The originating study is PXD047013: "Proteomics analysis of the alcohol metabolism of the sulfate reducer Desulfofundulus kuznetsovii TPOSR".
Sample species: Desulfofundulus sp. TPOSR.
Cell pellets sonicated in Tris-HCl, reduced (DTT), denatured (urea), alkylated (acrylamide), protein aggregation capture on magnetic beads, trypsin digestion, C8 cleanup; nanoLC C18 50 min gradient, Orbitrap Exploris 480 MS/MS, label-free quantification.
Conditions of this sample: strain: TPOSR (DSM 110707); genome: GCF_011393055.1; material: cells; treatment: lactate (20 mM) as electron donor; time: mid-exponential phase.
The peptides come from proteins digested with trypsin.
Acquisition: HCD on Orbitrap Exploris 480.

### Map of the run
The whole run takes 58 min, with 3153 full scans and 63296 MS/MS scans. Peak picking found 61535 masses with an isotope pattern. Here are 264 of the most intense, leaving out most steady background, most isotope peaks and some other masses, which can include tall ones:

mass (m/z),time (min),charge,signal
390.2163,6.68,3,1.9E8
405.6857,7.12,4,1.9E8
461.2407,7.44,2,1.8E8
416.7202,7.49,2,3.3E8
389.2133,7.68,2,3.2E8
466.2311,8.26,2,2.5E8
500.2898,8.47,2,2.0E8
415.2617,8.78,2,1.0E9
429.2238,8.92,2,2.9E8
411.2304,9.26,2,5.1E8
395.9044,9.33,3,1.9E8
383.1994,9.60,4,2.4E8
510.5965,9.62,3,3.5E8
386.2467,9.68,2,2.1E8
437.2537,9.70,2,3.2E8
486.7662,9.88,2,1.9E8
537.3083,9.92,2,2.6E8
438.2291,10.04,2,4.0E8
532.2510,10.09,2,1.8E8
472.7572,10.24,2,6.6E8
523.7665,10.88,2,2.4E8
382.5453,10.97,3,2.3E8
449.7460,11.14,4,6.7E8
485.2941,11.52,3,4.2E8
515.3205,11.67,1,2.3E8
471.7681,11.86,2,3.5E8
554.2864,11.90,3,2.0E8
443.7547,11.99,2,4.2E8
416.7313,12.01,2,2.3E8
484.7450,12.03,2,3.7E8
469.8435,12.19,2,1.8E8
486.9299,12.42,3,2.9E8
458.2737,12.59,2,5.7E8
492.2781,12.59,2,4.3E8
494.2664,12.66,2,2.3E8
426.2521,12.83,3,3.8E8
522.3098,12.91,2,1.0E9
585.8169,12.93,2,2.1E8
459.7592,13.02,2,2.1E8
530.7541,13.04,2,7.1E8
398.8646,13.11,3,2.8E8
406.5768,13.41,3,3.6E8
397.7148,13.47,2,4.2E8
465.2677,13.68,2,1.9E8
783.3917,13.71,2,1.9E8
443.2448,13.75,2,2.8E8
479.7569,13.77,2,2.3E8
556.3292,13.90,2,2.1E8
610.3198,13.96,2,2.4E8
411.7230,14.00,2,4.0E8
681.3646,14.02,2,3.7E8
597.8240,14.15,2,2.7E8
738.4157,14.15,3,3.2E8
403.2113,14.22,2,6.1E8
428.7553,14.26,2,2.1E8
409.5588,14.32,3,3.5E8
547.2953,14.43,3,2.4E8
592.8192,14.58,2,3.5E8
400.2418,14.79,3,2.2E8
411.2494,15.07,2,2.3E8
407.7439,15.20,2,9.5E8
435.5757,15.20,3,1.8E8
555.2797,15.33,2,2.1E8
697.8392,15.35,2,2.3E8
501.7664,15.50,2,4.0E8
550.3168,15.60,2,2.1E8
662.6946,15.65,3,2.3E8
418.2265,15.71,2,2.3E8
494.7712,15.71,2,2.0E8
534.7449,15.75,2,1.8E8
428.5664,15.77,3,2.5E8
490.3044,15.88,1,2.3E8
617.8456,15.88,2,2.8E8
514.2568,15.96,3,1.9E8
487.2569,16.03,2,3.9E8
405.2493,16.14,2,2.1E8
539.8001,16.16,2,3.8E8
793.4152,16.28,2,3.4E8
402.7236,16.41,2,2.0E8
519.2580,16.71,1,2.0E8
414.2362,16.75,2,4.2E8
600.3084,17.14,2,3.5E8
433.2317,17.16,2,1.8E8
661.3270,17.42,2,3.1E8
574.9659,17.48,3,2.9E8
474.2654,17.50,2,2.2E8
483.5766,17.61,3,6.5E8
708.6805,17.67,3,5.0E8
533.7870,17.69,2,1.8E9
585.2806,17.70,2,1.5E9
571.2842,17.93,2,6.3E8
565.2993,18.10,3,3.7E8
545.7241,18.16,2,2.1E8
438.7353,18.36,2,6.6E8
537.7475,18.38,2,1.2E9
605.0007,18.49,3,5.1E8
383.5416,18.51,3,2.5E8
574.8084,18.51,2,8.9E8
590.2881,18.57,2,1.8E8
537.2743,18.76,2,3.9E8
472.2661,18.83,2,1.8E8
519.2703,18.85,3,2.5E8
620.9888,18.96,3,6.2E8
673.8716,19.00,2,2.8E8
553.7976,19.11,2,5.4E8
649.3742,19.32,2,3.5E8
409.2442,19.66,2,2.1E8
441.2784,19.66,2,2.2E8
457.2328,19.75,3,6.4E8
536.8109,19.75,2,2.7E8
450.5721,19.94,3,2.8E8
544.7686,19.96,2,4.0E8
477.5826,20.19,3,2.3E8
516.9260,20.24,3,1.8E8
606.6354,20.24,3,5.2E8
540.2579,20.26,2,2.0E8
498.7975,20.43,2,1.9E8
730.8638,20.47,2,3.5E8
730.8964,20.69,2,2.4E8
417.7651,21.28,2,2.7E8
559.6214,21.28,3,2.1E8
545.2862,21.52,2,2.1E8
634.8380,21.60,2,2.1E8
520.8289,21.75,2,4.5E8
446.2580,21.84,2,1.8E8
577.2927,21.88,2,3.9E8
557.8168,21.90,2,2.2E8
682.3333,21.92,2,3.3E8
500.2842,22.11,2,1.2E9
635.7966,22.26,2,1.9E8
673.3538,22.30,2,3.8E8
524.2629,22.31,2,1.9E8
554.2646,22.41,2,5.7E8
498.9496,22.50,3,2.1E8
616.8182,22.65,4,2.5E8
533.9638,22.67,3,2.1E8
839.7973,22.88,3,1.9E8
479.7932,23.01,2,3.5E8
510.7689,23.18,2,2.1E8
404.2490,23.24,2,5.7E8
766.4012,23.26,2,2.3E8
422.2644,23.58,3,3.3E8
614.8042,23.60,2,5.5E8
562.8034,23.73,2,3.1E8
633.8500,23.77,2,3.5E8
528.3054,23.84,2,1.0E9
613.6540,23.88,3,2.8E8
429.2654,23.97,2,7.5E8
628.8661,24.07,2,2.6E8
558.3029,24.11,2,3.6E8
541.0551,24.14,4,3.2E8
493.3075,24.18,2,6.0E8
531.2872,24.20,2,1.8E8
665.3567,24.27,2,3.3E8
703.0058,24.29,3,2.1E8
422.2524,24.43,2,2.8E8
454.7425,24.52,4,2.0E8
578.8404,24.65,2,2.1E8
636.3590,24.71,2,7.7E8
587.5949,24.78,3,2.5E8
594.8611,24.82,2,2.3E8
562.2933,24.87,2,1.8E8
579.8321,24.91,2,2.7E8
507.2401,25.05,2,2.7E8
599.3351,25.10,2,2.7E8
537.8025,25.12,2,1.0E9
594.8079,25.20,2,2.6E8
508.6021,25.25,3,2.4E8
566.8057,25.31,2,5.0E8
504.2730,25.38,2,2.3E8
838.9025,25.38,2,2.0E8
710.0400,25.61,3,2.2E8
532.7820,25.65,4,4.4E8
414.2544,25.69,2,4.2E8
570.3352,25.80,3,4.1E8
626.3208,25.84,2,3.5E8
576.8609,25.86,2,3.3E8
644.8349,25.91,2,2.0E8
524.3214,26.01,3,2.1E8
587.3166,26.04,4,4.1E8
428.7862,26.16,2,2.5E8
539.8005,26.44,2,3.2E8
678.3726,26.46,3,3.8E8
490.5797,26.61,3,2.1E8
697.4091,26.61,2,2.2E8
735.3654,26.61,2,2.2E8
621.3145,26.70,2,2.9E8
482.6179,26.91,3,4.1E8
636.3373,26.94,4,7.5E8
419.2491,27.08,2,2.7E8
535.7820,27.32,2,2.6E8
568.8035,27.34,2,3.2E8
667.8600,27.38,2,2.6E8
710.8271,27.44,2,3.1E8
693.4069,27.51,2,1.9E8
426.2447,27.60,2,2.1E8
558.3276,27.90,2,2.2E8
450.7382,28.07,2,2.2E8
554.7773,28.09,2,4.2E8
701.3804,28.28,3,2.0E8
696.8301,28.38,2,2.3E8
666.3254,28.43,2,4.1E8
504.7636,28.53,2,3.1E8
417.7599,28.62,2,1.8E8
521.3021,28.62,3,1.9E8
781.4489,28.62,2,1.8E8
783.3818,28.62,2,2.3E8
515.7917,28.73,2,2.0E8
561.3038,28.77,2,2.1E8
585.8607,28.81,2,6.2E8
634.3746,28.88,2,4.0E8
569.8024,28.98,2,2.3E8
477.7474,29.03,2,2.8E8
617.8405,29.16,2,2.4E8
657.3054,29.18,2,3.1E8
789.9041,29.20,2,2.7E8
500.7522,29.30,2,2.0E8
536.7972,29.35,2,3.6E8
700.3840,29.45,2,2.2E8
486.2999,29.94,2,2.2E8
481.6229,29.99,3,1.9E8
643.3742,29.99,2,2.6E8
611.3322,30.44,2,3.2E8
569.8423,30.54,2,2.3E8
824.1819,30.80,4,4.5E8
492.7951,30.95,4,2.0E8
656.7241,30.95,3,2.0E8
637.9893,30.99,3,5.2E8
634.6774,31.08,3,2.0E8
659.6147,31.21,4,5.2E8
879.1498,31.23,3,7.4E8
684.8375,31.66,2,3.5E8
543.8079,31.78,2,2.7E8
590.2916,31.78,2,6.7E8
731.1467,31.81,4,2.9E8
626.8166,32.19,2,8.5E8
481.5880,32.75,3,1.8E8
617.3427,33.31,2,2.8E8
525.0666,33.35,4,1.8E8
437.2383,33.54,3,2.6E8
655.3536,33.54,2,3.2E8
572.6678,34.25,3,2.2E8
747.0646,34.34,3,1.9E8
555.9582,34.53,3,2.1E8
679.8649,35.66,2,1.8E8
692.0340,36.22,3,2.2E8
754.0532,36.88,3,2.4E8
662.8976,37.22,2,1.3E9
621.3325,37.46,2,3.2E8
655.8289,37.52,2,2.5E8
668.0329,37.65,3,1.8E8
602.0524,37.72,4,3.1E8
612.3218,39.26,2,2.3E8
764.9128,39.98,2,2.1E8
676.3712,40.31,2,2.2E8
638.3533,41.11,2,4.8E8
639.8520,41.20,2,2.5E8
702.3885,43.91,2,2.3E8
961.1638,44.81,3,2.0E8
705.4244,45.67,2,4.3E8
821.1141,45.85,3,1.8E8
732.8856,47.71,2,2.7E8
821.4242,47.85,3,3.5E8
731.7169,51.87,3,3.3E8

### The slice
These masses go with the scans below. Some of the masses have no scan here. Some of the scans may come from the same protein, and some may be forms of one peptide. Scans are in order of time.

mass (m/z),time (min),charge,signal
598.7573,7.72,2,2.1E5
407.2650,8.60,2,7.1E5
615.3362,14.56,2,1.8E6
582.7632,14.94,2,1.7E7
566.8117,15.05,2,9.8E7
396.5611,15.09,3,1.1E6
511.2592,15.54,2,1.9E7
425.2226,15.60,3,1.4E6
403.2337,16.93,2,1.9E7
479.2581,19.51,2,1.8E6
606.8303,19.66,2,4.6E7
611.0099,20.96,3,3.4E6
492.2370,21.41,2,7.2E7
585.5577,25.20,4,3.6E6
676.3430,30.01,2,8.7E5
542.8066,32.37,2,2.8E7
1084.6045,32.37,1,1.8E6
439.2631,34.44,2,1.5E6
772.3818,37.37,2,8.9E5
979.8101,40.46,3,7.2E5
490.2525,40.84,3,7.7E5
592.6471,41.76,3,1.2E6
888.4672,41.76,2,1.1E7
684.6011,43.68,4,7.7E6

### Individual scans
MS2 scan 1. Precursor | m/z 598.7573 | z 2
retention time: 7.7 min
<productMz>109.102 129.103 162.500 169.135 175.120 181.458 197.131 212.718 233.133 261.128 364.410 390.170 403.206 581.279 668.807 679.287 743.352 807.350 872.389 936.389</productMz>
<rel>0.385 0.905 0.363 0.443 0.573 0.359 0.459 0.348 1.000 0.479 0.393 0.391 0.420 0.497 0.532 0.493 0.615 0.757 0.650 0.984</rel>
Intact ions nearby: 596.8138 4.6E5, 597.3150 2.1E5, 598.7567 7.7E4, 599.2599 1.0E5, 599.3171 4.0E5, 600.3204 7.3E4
Top hit: M[Oxidation]LEQEM[Oxidation]NNR
Certainty: 99%
Other contenders: none found
Source protein: DNA gyrase subunit B (gyrB, A0A1M6D121, Desulfofundulus thermosubterraneus)
Matched peaks: 175.12 (y1+); 403.21 (y3+); 679.29 (y5+); 807.35 (y6+); 936.39 (y7+); 261.13 (b2+); 390.17 (b3+); 743.35 (y6-CH4SO+); 872.39 (y7-CH4SO+); 197.13 (b2-CH4SO+); 233.13 (a2+)

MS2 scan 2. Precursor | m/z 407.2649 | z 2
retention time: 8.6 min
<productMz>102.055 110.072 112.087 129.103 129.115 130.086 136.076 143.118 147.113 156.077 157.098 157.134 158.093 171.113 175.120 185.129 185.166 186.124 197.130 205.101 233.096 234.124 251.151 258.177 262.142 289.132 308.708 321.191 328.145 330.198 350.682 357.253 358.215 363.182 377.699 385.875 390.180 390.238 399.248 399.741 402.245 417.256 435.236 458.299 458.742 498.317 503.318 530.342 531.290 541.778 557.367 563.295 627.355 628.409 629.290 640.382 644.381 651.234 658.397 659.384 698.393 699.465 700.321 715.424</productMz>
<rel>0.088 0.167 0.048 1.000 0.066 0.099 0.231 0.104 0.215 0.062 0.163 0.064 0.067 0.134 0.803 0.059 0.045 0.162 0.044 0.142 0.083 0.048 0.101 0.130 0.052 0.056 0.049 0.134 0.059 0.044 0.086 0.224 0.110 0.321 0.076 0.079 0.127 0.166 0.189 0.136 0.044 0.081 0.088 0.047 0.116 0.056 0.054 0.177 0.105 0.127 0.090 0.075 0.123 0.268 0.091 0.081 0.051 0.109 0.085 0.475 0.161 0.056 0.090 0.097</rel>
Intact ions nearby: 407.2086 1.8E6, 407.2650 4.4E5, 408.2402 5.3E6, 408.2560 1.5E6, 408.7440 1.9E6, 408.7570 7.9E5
Top hit: GKAVTPLK
Certainty: 85%
Other contenders: none found
Source protein: DNA gyrase subunit B (gyrB, A0A1M6D121, Desulfofundulus thermosubterraneus)
Matched peaks: 147.11 (y1+); 357.25 (y3+); 458.30 (y4+); 557.37 (y5+); 628.41 (y6+); 186.12 (b2+); 129.10 (y1-H2O+); 130.09 (y1-NH3+)

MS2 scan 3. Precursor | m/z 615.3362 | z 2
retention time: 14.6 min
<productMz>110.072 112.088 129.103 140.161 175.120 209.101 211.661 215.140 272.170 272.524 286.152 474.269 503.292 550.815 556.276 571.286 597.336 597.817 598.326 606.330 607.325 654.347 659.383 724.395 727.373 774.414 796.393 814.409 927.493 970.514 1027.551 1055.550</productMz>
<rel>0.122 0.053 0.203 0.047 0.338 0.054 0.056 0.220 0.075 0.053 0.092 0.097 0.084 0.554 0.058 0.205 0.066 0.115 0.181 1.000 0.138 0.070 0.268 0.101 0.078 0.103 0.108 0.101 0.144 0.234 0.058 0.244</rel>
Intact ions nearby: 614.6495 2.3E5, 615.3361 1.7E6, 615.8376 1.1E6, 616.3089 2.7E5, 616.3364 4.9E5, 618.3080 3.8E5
Top hit: EIGRDGVSIQR
Certainty: 99%
Other contenders: none found
Source protein: DNA gyrase subunit B (gyrB, A0A1M6D121, Desulfofundulus thermosubterraneus)
Matched peaks: 175.12 (y1+); 503.29 (y4+); 659.38 (y6+); 774.41 (y7+); 550.82 (y10++); 571.29 (b5+); 727.37 (b7+); 814.41 (b8+); 927.49 (b9+); 1055.55 (b10+); 286.15 (y2-NH3+); 970.51 (y9-NH3+); 796.39 (b8-H2O+); 215.14 (a2+); 1027.55 (a10+); 606.33 (p-H2O++); 112.09 (R-NH3 immonium)

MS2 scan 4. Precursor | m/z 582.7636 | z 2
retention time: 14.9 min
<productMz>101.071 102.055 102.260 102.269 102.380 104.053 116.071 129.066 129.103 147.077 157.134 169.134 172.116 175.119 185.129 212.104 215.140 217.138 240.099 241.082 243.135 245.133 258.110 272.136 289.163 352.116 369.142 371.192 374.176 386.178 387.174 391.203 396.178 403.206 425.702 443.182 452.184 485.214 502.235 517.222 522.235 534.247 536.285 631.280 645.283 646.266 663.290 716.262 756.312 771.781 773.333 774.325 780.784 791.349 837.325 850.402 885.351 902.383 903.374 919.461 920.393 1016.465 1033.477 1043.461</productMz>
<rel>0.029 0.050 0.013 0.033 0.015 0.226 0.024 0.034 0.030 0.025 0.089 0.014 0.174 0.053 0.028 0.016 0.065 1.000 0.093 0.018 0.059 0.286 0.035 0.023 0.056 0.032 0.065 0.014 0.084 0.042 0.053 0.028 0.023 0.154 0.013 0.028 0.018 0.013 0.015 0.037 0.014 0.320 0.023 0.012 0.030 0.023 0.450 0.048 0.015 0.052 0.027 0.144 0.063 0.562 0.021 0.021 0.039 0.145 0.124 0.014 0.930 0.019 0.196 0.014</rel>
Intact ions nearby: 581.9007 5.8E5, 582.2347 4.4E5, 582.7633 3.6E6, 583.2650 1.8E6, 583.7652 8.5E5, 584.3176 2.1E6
Top hit: MLEQEMNNR
Certainty: 99%
Other contenders: none found
Source protein: DNA gyrase subunit B (gyrB, A0A1M6D121, Desulfofundulus thermosubterraneus)
Matched peaks: 175.12 (y1+); 289.16 (y2+); 403.21 (y3+); 534.25 (y4+); 663.29 (y5+); 791.35 (y6+); 396.18 (y6++); 920.39 (y7+); 1033.48 (y8+); 245.13 (b2+); 374.18 (b3+); 502.24 (b4+); 631.28 (b5+); 272.14 (y2-NH3+); 386.18 (y3-NH3+); 517.22 (y4-NH3+); 645.28 (y5-H2O+); 646.27 (y5-NH3+); 773.33 (y6-H2O+); 774.33 (y6-NH3+); 387.17 (y6-H2O++); 902.38 (y7-H2O+); 903.37 (y7-NH3+); 452.18 (y7-NH3++); 485.21 (b4-NH3+); 217.14 (a2+); 215.14 (int. LE-CO); 240.10 (int. EQ-H2O); 243.14 (int. LE); 258.11 (int. EQ); 371.19 (int. LEQ); 101.07 (Q immonium); 102.06 (E immonium); 104.05 (M immonium)

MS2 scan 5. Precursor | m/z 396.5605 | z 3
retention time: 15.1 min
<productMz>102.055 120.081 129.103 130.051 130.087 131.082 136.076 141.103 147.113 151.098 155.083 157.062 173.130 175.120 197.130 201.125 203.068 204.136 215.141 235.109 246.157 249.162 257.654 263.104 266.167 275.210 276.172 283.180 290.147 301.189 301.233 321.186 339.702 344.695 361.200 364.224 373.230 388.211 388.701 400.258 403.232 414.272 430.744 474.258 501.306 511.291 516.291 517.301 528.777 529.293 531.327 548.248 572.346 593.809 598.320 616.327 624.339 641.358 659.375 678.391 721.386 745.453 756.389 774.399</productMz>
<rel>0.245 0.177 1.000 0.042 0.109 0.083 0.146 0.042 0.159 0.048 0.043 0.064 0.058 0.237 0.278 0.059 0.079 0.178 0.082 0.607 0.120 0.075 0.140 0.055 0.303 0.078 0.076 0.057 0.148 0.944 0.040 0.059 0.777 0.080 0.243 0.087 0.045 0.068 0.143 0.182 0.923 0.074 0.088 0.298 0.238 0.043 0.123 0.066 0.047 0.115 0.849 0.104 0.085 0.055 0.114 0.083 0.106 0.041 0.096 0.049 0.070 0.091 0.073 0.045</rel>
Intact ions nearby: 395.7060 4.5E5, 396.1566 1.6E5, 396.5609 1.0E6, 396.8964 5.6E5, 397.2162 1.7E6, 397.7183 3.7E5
Top hit: KSALESASLPGK
Certainty: 99%
Other contenders: none found
Source protein: DNA gyrase subunit B (gyrB, A0A1M6D121, Desulfofundulus thermosubterraneus)
Matched peaks: 147.11 (y1+); 204.14 (y2+); 301.19 (y3+); 151.10 (y3++); 414.27 (y4+); 501.31 (y5+); 572.35 (y6+); 659.38 (y7+); 400.26 (b4+); 529.29 (b5+); 616.33 (b6+); 774.40 (b8+); 129.10 (y1-H2O+); 130.09 (y1-NH3+); 283.18 (y3-H2O+); 641.36 (y7-H2O+); 321.19 (y7-H2O++); 511.29 (b5-H2O+); 598.32 (b6-H2O+); 756.39 (b8-H2O+); 102.06 (E immonium)

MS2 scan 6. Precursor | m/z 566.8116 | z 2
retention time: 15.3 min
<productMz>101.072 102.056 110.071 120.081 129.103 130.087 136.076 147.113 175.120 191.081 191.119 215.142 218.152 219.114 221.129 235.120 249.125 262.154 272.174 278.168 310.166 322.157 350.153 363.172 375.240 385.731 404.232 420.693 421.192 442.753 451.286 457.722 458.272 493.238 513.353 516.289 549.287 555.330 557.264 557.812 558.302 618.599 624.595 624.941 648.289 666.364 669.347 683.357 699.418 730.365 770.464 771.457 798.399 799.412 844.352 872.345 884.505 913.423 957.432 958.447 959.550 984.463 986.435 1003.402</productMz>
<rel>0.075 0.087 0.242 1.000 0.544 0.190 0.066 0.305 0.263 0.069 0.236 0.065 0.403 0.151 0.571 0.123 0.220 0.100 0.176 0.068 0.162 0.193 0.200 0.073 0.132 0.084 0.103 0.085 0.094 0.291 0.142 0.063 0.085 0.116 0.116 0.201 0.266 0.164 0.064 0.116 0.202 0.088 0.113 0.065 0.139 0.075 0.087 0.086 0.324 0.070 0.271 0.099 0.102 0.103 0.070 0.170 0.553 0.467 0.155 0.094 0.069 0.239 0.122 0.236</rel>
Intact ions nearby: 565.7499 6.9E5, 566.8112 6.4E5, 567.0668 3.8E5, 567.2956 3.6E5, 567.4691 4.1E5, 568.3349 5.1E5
Top hit: TFNAGEKIPR
Certainty: 99%
Other contenders: none found
Source protein: Elongation factor P (efp, A0A1M6GIG3, Desulfofundulus thermosubterraneus)
Matched peaks: 175.12 (y1+); 272.17 (y2+); 513.35 (y4+); 699.42 (y6+); 770.46 (y7+); 385.73 (y7++); 884.51 (y8+); 442.75 (y8++); 516.29 (y9++); 249.13 (b2+); 363.17 (b3+); 221.13 (a2+); 557.81 (p-H2O++); 558.30 (p-NH3++); 102.06 (E immonium); 120.08 (F immonium)

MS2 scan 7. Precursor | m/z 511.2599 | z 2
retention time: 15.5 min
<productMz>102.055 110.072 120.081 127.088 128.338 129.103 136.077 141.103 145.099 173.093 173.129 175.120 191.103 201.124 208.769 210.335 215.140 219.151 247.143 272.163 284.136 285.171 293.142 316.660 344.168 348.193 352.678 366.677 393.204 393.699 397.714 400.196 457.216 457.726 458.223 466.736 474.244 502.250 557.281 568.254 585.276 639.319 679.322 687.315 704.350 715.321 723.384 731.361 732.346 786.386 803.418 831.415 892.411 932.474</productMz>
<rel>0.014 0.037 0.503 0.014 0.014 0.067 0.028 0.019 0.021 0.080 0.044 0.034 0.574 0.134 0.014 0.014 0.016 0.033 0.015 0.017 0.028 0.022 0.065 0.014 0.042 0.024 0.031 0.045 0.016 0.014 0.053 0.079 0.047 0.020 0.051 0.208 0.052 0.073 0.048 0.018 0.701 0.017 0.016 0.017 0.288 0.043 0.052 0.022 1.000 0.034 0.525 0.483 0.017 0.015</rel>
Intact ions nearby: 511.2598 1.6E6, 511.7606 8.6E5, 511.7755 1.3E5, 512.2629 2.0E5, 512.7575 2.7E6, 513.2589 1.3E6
Top hit: unknown

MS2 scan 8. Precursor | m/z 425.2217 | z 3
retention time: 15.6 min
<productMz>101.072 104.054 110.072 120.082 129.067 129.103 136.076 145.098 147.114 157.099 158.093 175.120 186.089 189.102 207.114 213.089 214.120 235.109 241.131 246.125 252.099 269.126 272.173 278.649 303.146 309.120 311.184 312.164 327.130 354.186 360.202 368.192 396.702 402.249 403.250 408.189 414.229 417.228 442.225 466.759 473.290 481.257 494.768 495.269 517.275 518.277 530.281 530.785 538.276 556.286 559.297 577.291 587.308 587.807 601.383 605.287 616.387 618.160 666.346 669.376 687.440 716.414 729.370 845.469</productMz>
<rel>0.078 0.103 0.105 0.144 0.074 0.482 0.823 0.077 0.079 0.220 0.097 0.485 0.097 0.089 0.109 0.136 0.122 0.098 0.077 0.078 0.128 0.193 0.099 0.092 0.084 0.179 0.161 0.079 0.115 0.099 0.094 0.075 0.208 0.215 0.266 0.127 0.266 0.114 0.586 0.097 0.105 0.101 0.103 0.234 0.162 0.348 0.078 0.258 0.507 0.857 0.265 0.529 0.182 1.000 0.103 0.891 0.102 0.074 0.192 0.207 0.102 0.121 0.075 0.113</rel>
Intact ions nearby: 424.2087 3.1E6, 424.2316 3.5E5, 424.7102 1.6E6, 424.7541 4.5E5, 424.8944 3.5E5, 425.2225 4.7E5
Top hit: RPGMYIGST[Dehydrated]GPR
Certainty: 45%
Other contenders: RPGMYIGS[Dehydrated]TGPR (confidence 35%)
Source protein: DNA gyrase subunit B (gyrB, A0A1M6D121, Desulfofundulus thermosubterraneus), if the peptide is right
Matched peaks under the best match: 175.12 (y1+); 272.17 (y2+); 556.29 (y6+); 278.65 (y6++); 669.38 (y7+); 311.18 (b3+); 442.23 (b4+); 605.29 (b5+); 303.15 (b5++); 158.09 (y1-NH3+); 481.26 (y5-H2O+); 241.13 (y5-H2O++); 538.28 (y6-H2O+); 414.23 (a4+); 577.29 (a5+); 104.05 (M immonium); 136.08 (Y immonium)

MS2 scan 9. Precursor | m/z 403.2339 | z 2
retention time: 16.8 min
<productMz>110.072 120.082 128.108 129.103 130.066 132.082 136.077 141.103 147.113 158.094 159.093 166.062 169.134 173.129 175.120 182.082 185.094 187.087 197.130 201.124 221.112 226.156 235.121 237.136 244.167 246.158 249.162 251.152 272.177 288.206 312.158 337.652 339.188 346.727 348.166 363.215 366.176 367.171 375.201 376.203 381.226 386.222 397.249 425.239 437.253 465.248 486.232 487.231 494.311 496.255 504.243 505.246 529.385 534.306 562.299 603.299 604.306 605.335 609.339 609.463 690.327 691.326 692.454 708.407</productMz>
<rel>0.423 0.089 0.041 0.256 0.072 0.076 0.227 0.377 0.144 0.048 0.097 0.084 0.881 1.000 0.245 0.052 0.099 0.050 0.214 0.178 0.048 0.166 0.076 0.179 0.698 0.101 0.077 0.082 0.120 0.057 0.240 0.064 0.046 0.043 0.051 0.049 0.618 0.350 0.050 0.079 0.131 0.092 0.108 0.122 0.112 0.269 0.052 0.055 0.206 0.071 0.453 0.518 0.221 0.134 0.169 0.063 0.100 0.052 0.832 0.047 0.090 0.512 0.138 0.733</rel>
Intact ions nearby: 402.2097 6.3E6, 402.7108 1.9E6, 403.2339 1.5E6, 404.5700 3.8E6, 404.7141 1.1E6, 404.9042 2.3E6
Top hit: PVDIHPK
Certainty: 99%
Other contenders: none found
Source protein: DNA gyrase subunit B (gyrB, A0A1M6D121, Desulfofundulus thermosubterraneus)
Matched peaks: 147.11 (y1+); 244.17 (y2+); 381.23 (y3+); 494.31 (y4+); 609.34 (y5+); 708.41 (y6+); 197.13 (b2+); 312.16 (b3+); 425.24 (b4+); 562.30 (b5+); 129.10 (y1-H2O+); 226.16 (y2-H2O+); 363.22 (y3-H2O+); 169.13 (a2+); 397.25 (a4+); 534.31 (a5+); 366.18 (int. DIH); 465.25 (int. VDIH); 110.07 (H immonium)

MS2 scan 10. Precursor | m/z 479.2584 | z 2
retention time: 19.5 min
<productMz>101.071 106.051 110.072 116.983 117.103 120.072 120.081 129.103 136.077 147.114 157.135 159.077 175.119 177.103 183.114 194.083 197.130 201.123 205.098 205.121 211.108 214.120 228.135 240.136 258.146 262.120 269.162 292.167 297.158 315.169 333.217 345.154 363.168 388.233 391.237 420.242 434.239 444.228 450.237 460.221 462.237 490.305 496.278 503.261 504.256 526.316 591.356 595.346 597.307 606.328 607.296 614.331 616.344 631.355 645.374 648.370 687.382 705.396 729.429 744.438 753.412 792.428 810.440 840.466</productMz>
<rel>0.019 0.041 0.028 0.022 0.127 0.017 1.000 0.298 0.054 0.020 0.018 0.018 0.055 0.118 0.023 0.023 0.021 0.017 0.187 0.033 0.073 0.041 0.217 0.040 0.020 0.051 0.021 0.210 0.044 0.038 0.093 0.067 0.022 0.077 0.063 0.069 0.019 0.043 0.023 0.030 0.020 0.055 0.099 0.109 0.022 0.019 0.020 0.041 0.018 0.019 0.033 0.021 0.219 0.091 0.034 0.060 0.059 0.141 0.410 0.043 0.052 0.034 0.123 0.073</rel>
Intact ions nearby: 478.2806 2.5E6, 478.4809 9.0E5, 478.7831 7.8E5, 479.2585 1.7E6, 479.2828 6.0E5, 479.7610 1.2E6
Top hit: FGGTVYKVS
Certainty: 99%
Other contenders: none found
Source protein: DNA gyrase subunit B (gyrB, A0A1M6D121, Desulfofundulus thermosubterraneus)
Matched peaks: 106.05 (y1+); 205.12 (y2+); 333.22 (y3+); 496.28 (y4+); 595.35 (y5+); 753.41 (y7+); 810.44 (y8+); 205.10 (b2+); 262.12 (b3+); 363.17 (b4+); 462.24 (b5+); 792.43 (y8-H2O+); 345.15 (b4-H2O+); 444.23 (b5-H2O+); 607.30 (b6-H2O+); 177.10 (a2+); 434.24 (a5+); 159.08 (int. GT); 183.11 (int. TV-H2O); 201.12 (int. TV); 240.14 (int. GTV-H2O); 258.15 (int. GTV); 292.17 (int. YK); 315.17 (int. GGTV); 391.24 (int. VYK); 490.31 (int. VYKV); 120.08 (F immonium); 136.08 (Y immonium)

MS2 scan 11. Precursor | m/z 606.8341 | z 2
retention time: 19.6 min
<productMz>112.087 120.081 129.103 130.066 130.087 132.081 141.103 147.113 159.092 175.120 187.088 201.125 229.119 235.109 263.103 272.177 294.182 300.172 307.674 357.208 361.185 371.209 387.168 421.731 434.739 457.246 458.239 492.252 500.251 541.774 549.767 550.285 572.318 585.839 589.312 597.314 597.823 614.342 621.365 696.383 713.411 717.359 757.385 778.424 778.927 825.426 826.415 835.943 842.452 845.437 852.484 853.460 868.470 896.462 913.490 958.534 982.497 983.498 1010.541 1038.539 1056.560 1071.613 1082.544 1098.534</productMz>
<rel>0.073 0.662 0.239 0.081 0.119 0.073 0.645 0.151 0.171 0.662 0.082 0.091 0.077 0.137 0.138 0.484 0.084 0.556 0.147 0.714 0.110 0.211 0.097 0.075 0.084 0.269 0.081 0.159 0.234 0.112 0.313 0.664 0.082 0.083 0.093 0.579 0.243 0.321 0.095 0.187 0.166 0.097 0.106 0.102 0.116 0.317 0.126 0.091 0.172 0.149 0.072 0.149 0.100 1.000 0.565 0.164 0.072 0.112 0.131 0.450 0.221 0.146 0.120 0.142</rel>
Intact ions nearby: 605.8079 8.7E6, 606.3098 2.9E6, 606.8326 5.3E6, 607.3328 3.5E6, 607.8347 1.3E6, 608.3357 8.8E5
Top hit: LWAEVPRGER
Certainty: 90%
Other contenders: none found
Source protein: Fe-S oxidoreductase (SAMN02745219_03061, A0A1M6L5A7, Desulfofundulus thermosubterraneus)
Matched peaks: 175.12 (y1+); 361.19 (y3+); 614.34 (y5+); 307.67 (y5++); 713.41 (y6+); 357.21 (y6++); 842.45 (y7+); 421.73 (y7++); 913.49 (y8+); 457.25 (y8++); 550.29 (y9++); 300.17 (b2+); 371.21 (b3+); 500.25 (b4+); 696.38 (b6+); 852.48 (b7+); 1038.54 (b9+); 597.31 (y5-NH3+); 825.43 (y7-NH3+); 896.46 (y8-NH3+); 1082.54 (y9-NH3+); 541.77 (y9-NH3++); 272.18 (a2+); 1010.54 (a9+); 597.82 (p-H2O++); 201.13 (int. EV-CO); 229.12 (int. EV); 387.17 (int. WAE); 112.09 (R-NH3 immonium); 159.09 (W immonium)

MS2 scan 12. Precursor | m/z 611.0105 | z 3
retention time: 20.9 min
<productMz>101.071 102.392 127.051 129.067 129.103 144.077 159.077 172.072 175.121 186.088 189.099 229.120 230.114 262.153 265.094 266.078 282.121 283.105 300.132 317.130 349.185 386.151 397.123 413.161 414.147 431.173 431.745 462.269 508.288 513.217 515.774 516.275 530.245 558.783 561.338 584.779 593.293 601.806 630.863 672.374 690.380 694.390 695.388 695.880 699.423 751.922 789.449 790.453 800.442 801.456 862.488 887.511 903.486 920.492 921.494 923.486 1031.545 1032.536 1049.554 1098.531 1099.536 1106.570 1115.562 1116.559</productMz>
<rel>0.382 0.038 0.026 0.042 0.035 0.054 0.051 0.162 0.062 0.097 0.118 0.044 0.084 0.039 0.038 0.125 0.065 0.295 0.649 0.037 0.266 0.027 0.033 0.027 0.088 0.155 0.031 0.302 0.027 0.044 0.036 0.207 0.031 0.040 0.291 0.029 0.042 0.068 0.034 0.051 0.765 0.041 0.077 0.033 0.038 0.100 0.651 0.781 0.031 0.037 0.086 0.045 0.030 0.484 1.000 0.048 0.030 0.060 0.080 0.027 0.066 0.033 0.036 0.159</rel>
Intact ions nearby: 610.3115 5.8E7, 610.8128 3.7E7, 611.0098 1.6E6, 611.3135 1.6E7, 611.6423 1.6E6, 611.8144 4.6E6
Top hit: TGAVIEKTFNAGEKIPR
Certainty: 90%
Other contenders: none found
Source protein: Elongation factor P (efp, A0A1M6GIG3, Desulfofundulus thermosubterraneus)
Matched peaks: 175.12 (y1+); 699.42 (y6+); 1031.55 (y9+); 516.28 (y9++); 630.86 (y11++); 695.39 (y12++); 751.92 (y13++); 801.46 (y14++); 159.08 (b2+); 230.11 (b3+); 800.44 (b8+); 1115.56 (b11-NH3+)
Further peaks fit a co-eluting peptide: NGQMVEVISSR [z=2] - 172.07 (b2+); 262.15 (y2+); 300.13 (b3+); 349.19 (y3+); 431.17 (b4+); 462.27 (y4+); 530.25 (b5+); 561.34 (y5+); 690.38 (y6+); 789.45 (y7+); 920.49 (y8+)

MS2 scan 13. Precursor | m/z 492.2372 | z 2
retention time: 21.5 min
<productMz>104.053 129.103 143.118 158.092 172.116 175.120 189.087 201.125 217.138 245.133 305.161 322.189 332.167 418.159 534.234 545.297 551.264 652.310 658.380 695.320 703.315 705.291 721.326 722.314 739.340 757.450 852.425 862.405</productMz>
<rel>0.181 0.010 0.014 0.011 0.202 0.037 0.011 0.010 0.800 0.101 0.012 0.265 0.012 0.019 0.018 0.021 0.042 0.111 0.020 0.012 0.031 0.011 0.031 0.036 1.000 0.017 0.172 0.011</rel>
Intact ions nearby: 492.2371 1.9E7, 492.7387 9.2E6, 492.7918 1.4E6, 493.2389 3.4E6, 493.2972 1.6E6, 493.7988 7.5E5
Top hit: MISTNDFR
Certainty: 99%
Other contenders: none found
Source protein: Elongation factor P (efp, A0A1M6GIG3, Desulfofundulus thermosubterraneus)
Matched peaks: 175.12 (y1+); 322.19 (y2+); 551.26 (y4+); 652.31 (y5+); 739.34 (y6+); 852.43 (y7+); 245.13 (b2+); 332.17 (b3+); 158.09 (y1-NH3+); 305.16 (y2-NH3+); 534.23 (y4-NH3+); 721.33 (y6-H2O+); 722.31 (y6-NH3+); 217.14 (a2+); 189.09 (int. ST); 201.13 (int. IS); 418.16 (int. STND); 104.05 (M immonium)

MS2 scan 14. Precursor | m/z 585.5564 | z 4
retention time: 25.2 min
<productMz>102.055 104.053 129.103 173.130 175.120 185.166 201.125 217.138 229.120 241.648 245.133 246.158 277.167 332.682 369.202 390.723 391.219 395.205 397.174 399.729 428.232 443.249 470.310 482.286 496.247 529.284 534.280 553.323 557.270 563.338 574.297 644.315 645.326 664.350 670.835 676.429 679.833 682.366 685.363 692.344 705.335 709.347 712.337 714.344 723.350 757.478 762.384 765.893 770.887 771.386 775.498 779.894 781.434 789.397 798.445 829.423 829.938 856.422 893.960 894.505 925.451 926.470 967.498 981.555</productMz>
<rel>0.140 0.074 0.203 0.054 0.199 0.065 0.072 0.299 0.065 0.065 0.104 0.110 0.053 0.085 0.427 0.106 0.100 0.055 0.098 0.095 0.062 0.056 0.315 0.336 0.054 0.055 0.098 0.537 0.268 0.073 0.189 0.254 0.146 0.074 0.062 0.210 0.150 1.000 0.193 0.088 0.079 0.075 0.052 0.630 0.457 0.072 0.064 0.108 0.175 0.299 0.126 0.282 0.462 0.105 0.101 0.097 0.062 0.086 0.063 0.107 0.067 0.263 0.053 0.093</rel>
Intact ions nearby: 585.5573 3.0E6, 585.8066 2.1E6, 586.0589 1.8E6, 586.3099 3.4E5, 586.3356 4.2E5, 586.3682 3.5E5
Top hit: unassigned

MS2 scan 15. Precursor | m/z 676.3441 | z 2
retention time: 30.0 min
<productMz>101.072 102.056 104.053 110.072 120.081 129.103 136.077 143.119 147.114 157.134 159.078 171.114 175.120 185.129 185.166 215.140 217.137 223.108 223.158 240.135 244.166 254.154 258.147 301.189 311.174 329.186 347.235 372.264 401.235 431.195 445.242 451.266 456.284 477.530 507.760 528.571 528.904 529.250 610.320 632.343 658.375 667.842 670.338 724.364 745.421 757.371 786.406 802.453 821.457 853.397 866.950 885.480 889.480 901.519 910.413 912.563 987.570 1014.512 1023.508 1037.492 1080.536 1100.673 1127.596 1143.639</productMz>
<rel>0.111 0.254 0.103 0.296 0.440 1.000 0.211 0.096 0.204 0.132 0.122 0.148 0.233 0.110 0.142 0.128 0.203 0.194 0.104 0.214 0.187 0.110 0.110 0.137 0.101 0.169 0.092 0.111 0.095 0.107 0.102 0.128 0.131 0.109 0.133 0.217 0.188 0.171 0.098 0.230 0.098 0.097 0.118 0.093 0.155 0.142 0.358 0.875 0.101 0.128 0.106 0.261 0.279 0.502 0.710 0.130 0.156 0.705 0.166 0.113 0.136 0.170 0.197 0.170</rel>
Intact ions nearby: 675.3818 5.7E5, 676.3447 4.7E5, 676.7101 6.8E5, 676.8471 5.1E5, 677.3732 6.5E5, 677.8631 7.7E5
Top hit: LGTGIGEDFDLSK
Certainty: 80%
Other contenders: LGTGIGEDFDISK (confidence 20%)
Source protein: DNA gyrase subunit B (gyrB, A0A1M6D121, Desulfofundulus thermosubterraneus)
Matched peaks under the best match: 147.11 (y1+); 347.24 (y3+); 724.36 (y6+); 853.40 (y7+); 910.41 (y8+); 1023.51 (y9+); 1080.54 (y10+); 171.11 (b2+); 329.19 (b4+); 129.10 (y1-H2O+); 445.24 (y4-NH3+); 254.15 (b3-H2O+); 311.17 (b4-H2O+); 610.32 (b7-H2O+); 143.12 (a2+); 244.17 (a3+); 301.19 (a4+); 667.84 (p-NH3++); 102.06 (E immonium); 120.08 (F immonium)

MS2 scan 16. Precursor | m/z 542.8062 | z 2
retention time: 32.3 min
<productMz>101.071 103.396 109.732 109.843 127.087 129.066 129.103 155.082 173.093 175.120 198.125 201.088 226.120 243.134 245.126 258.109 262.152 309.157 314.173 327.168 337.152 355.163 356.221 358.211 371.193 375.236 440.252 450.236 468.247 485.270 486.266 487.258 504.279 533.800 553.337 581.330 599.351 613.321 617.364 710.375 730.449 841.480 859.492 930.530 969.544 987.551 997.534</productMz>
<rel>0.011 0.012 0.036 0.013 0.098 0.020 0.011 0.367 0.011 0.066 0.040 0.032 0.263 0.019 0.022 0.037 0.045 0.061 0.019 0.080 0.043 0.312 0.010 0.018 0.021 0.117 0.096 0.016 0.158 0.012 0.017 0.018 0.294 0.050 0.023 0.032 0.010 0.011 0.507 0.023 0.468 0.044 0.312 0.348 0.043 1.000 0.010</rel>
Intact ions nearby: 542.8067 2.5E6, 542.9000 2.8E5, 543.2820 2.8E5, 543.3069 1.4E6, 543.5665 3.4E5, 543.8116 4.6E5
Top hit: PGAELIELSR
Certainty: 99%
Other contenders: none found
Source protein: Fe-S oxidoreductase (SAMN02745219_03061, A0A1M6L5A7, Desulfofundulus thermosubterraneus)
Matched peaks: 175.12 (y1+); 262.15 (y2+); 375.24 (y3+); 504.28 (y4+); 617.36 (y5+); 730.45 (y6+); 859.49 (y7+); 930.53 (y8+); 987.55 (y9+); 155.08 (b2+); 226.12 (b3+); 355.16 (b4+); 468.25 (b5+); 581.33 (b6+); 710.38 (b7+); 245.13 (y2-NH3+); 358.21 (y3-NH3+); 486.27 (y4-H2O+); 487.26 (y4-NH3+); 599.35 (y5-H2O+); 841.48 (y7-H2O+); 969.54 (y9-H2O+); 485.27 (y9-H2O++); 337.15 (b4-H2O+); 450.24 (b5-H2O+); 127.09 (a2+); 198.13 (a3+); 327.17 (a4+); 440.25 (a5+); 553.34 (a6+); 533.80 (p-H2O++); 101.07 (int. GA-CO); 129.07 (int. GA); 173.09 (int. AE-CO); 201.09 (int. AE); 243.13 (int. EL); 258.11 (int. GAE); 314.17 (int. AEL); 356.22 (int. ELI); 371.19 (int. GAEL)

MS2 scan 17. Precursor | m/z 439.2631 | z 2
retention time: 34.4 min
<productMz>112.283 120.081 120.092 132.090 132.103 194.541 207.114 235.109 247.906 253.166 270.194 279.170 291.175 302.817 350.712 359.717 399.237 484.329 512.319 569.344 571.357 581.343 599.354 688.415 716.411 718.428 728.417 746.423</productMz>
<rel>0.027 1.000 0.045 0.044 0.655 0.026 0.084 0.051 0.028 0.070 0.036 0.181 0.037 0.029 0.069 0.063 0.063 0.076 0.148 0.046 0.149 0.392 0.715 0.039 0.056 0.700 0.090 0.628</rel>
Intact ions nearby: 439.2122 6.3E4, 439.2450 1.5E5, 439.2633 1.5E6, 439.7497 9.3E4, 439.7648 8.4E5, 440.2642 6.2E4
Top hit: LRELSFL
Certainty: 98%
Other contenders: none found
Source protein: DNA gyrase subunit B (gyrB, A0A1M6D121, Desulfofundulus thermosubterraneus)
Matched peaks: 132.10 (y1+); 279.17 (y2+); 270.19 (b2+); 399.24 (b3+); 512.32 (b4+); 599.35 (b5+); 746.42 (b6+); 253.17 (b2-NH3+); 581.34 (b5-H2O+); 291.18 (b5-H2O++); 728.42 (b6-H2O+); 484.33 (a4+); 571.36 (a5+); 718.43 (a6+); 207.11 (int. SF-CO); 235.11 (int. SF); 120.08 (F immonium)

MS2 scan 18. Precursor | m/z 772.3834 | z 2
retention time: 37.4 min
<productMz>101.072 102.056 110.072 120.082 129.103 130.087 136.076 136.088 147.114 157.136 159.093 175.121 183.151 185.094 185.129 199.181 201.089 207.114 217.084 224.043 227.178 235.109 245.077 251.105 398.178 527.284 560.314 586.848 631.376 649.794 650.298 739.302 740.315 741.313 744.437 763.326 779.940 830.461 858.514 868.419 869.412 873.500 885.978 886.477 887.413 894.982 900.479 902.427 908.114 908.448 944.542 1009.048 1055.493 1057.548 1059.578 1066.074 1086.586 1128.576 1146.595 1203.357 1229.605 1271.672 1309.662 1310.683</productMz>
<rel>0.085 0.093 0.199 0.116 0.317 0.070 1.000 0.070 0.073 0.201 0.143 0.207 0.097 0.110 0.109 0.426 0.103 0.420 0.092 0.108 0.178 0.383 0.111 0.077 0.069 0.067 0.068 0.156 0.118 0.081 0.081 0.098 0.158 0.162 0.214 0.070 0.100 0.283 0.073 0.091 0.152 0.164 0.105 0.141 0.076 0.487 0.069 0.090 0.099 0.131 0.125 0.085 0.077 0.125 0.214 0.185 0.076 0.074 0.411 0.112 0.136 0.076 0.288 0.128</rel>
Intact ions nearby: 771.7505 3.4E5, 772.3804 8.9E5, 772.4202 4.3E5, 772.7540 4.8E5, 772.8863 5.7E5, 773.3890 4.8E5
Top hit: YAYSDAELEEILK
Certainty: 99%
Other contenders: none found
Source protein: DNA gyrase subunit B (gyrB, A0A1M6D121, Desulfofundulus thermosubterraneus)
Matched peaks: 147.11 (y1+); 631.38 (y5+); 744.44 (y6+); 873.50 (y7+); 944.54 (y8+); 1059.58 (y9+); 1146.60 (y10+); 1309.66 (y11+); 235.11 (b2+); 398.18 (b3+); 129.10 (y1-H2O+); 130.09 (y1-NH3+); 1128.58 (y10-H2O+); 207.11 (a2+); 102.06 (E immonium); 136.08 (Y immonium)

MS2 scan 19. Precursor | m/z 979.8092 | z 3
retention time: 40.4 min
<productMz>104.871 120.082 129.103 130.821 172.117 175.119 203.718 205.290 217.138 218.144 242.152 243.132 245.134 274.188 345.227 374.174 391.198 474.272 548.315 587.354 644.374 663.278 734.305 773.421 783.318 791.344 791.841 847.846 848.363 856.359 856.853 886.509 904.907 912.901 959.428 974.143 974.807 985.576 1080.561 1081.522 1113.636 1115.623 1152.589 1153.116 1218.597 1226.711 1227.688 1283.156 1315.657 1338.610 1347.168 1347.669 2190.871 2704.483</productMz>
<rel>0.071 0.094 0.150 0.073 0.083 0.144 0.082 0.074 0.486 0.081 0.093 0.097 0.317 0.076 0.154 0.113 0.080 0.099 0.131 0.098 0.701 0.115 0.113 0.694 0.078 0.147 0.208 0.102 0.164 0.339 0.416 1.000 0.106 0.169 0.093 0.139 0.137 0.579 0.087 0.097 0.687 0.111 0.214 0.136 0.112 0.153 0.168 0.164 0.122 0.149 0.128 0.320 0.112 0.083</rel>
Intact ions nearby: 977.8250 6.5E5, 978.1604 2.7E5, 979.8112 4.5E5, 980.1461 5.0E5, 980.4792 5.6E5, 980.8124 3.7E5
Relative to scan 4, the neutral mass is about 1772.89 Da heavier. Recurring here: scan 4's b2+, b3+ and y1+.
Top hit: MLEQEM[Oxidation]NNRYGAEEIQVLEGLEAVR
Certainty: 99%
Other contenders: none found
Source protein: DNA gyrase subunit B (gyrB, A0A1M6D121, Desulfofundulus thermosubterraneus)
Matched peaks: 175.12 (y1+); 274.19 (y2+); 345.23 (y3+); 474.27 (y4+); 587.35 (y5+); 644.37 (y6+); 773.42 (y7+); 886.51 (y8+); 985.58 (y9+); 1113.64 (y10+); 1226.71 (y11+); 1080.56 (y19++); 1218.60 (y21++); 1347.17 (y23++); 245.13 (b2+); 374.17 (b3+); 663.28 (b10++); 791.84 (b13++); 856.36 (b14++); 912.90 (b15++); 548.32 (y10-H2O++); 1338.61 (y23-NH3++); 783.32 (b13-NH3++); 847.85 (b14-NH3++); 217.14 (a2+); 974.14 (p-NH3+++); 242.15 (int. IQ); 856.85 (b14++ isotope); 1347.67 (y23++ isotope)

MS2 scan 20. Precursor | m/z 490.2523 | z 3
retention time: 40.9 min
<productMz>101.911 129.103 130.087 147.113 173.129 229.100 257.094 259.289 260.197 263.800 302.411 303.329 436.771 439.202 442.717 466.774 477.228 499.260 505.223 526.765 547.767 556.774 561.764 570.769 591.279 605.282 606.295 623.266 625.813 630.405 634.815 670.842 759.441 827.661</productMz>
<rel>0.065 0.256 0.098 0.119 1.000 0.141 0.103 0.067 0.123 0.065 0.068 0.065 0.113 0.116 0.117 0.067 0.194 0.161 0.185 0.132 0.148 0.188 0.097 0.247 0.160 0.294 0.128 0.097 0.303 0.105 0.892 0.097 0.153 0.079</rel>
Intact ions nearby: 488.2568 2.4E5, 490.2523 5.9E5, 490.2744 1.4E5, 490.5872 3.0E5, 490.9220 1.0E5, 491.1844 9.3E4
Top hit: SIGVDLPNFVELK and a calcium ion in place of two protons (+37.947 Da), position not fixed by the fragments
Certainty: 90%
Other contenders: none found
Source protein: Elongation factor P (efp, A0A1M6GIG3, Desulfofundulus thermosubterraneus)
Matched peaks: 147.11 (y1+); 260.20 (y2+); 442.72 (y7++); 499.26 (y8++); 556.77 (y9++); 606.30 (y10++); 634.82 (y11++); 129.10 (y1-H2O+); 130.09 (y1-NH3+); 547.77 (y9-H2O++); 625.81 (y11-H2O++); 173.13 (a2+)

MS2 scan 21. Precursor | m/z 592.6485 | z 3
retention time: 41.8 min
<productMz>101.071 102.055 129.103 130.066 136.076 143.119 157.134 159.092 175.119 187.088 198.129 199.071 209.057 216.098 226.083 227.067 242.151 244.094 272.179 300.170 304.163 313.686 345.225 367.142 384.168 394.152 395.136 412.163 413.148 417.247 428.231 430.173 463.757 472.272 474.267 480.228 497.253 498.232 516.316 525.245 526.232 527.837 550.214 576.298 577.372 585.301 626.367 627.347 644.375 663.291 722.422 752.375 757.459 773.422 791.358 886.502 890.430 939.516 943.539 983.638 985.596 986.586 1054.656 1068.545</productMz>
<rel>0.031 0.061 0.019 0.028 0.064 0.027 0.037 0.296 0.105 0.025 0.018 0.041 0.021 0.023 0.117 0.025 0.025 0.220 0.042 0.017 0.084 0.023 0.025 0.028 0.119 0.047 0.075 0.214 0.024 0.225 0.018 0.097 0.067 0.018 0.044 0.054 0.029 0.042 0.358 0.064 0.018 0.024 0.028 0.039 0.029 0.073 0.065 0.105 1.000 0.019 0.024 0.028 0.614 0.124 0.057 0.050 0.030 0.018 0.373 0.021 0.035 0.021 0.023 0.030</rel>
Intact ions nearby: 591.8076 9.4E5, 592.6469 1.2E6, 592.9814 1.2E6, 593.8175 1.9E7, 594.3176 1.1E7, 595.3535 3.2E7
Relative to scan 19, the neutral mass is about 1161.48 Da lighter. The peaks in common include that scan's y1+, y3+, y4+, y6+, y7+ and y8+.
Top hit: YGAEEIQVLEGLEAVR
Certainty: 99%
Other contenders: none found
Source protein: DNA gyrase subunit B (gyrB, A0A1M6D121, Desulfofundulus thermosubterraneus)
Matched peaks: 175.12 (y1+); 345.23 (y3+); 474.27 (y4+); 644.38 (y6+); 773.42 (y7+); 886.50 (y8+); 550.21 (b5+); 791.36 (b7+); 890.43 (b8+); 626.37 (y6-H2O+); 627.35 (y6-NH3+); 313.69 (y6-H2O++); 101.07 (Q immonium); 102.06 (E immonium); 136.08 (Y immonium)

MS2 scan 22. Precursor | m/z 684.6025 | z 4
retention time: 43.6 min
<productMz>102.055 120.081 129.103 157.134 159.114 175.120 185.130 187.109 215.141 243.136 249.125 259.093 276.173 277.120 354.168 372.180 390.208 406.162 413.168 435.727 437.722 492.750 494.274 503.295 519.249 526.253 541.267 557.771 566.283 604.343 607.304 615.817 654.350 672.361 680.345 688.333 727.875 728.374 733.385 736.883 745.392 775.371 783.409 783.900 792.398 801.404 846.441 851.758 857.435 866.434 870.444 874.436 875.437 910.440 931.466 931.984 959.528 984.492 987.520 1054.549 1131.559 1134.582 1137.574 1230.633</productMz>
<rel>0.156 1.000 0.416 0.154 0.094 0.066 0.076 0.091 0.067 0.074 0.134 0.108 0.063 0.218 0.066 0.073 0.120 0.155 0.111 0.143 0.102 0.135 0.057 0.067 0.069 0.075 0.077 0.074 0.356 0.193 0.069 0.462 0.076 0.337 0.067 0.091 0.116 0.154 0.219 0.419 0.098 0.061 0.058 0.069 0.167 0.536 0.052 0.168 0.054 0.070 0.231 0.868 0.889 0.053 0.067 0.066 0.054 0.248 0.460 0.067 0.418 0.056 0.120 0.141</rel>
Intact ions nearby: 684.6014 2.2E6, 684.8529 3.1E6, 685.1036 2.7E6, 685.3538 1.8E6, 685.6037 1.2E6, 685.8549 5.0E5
Top hit: VSFKPDAEIFEELVFNHETLSQR
Certainty: 99%
Other contenders: none found
Source protein: DNA gyrase subunit B (gyrB, A0A1M6D121, Desulfofundulus thermosubterraneus)
Matched peaks: 175.12 (y1+); 390.21 (y3+); 503.30 (y4+); 604.34 (y5+); 733.39 (y6+); 870.44 (y7+); 435.73 (y7++); 984.49 (y8+); 492.75 (y8++); 1131.56 (y9+); 566.28 (y9++); 1230.63 (y10+); 615.82 (y10++); 672.36 (y11++); 736.88 (y12++); 801.40 (y13++); 1137.57 (y19++); 187.11 (b2+); 745.39 (b7+); 874.44 (b8+); 437.72 (b8++); 987.52 (b9+); 1134.58 (b10+); 557.77 (y9-NH3++); 607.30 (y10-NH3++); 727.88 (y12-H2O++); 792.40 (y13-H2O++); 866.43 (y14-NH3++); 688.33 (b12-NH3++); 159.11 (a2+); 846.44 (a8+); 959.53 (a9+); 680.35 (p-NH3++++); 215.14 (int. TL); 243.14 (int. EI); 249.13 (int. FE-CO); 259.09 (int. EE); 276.17 (int. FK); 277.12 (int. FE); 354.17 (int. EEL-H2O); 372.18 (int. EEL); 406.16 (int. FEE); 413.17 (int. PDAE); 519.25 (int. EIFE); 526.25 (int. PDAEI); 102.06 (E immonium); 120.08 (F immonium); 728.37 (y12-H2O++ isotope); 875.44 (b8+ isotope)

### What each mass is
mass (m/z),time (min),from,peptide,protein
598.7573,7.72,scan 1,M[Oxidation]LEQEM[Oxidation]NNR,gyrB
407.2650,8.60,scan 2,GKAVTPLK,gyrB
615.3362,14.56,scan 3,EIGRDGVSIQR,gyrB
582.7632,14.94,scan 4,MLEQEMNNR,gyrB
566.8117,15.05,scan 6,TFNAGEKIPR,efp
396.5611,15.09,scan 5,KSALESASLPGK,gyrB
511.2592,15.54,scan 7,unassigned,-
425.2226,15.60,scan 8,RPGMYIGST[Dehydrated]GPR (only a guess),"gyrB, if the peptide is right"
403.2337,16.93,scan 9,PVDIHPK,gyrB
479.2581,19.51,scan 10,FGGTVYKVS,gyrB
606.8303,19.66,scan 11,LWAEVPRGER,Fe-S oxidoreductase (A0A1M6L5A7)
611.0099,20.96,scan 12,TGAVIEKTFNAGEKIPR,efp
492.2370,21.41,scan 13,MISTNDFR,efp
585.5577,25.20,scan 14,unassigned,-
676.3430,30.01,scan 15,LGTGIGEDFDLSK (I or L uncertain),gyrB
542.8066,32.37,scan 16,PGAELIELSR,Fe-S oxidoreductase (A0A1M6L5A7)
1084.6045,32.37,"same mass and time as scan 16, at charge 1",PGAELIELSR,Fe-S oxidoreductase (A0A1M6L5A7)
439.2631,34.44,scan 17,LRELSFL,gyrB
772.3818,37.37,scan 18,YAYSDAELEEILK,gyrB
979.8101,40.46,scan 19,MLEQEM[Oxidation]NNRYGAEEIQVLEGLEAVR,gyrB
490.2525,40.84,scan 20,SIGVDLPNFVELK with a calcium ion in place of two protons (+37.947 Da); the site is not settled,efp
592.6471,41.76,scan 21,YGAEEIQVLEGLEAVR,gyrB
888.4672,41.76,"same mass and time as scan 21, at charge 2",YGAEEIQVLEGLEAVR,gyrB
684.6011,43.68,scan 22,VSFKPDAEIFEELVFNHETLSQR,gyrB

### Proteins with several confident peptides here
- Scans 1, 2, 3, 4, 5, 9, 10, 15, 17, 18, 19, 21 and 22: 12 peptides of DNA gyrase subunit B (gyrB, A0A1M6D121, Desulfofundulus thermosubterraneus). These scans cover residues 1-25, 83-89, 108-116, 152-159, 171-200, 398-409, 477-489 and 547-570 of its 636 residues. Scan 8 may belong here too.
- Scans 6, 12, 13 and 20: 4 peptides of Elongation factor P (efp, A0A1M6GIG3, Desulfofundulus thermosubterraneus). These scans cover residues 1-8, 46-62 and 120-132 of its 185 residues.
- Scans 11 and 16: 2 peptides of Fe-S oxidoreductase (SAMN02745219_03061, A0A1M6L5A7, Desulfofundulus thermosubterraneus). These scans cover residues 300-309 and 324-333 of its 391 residues.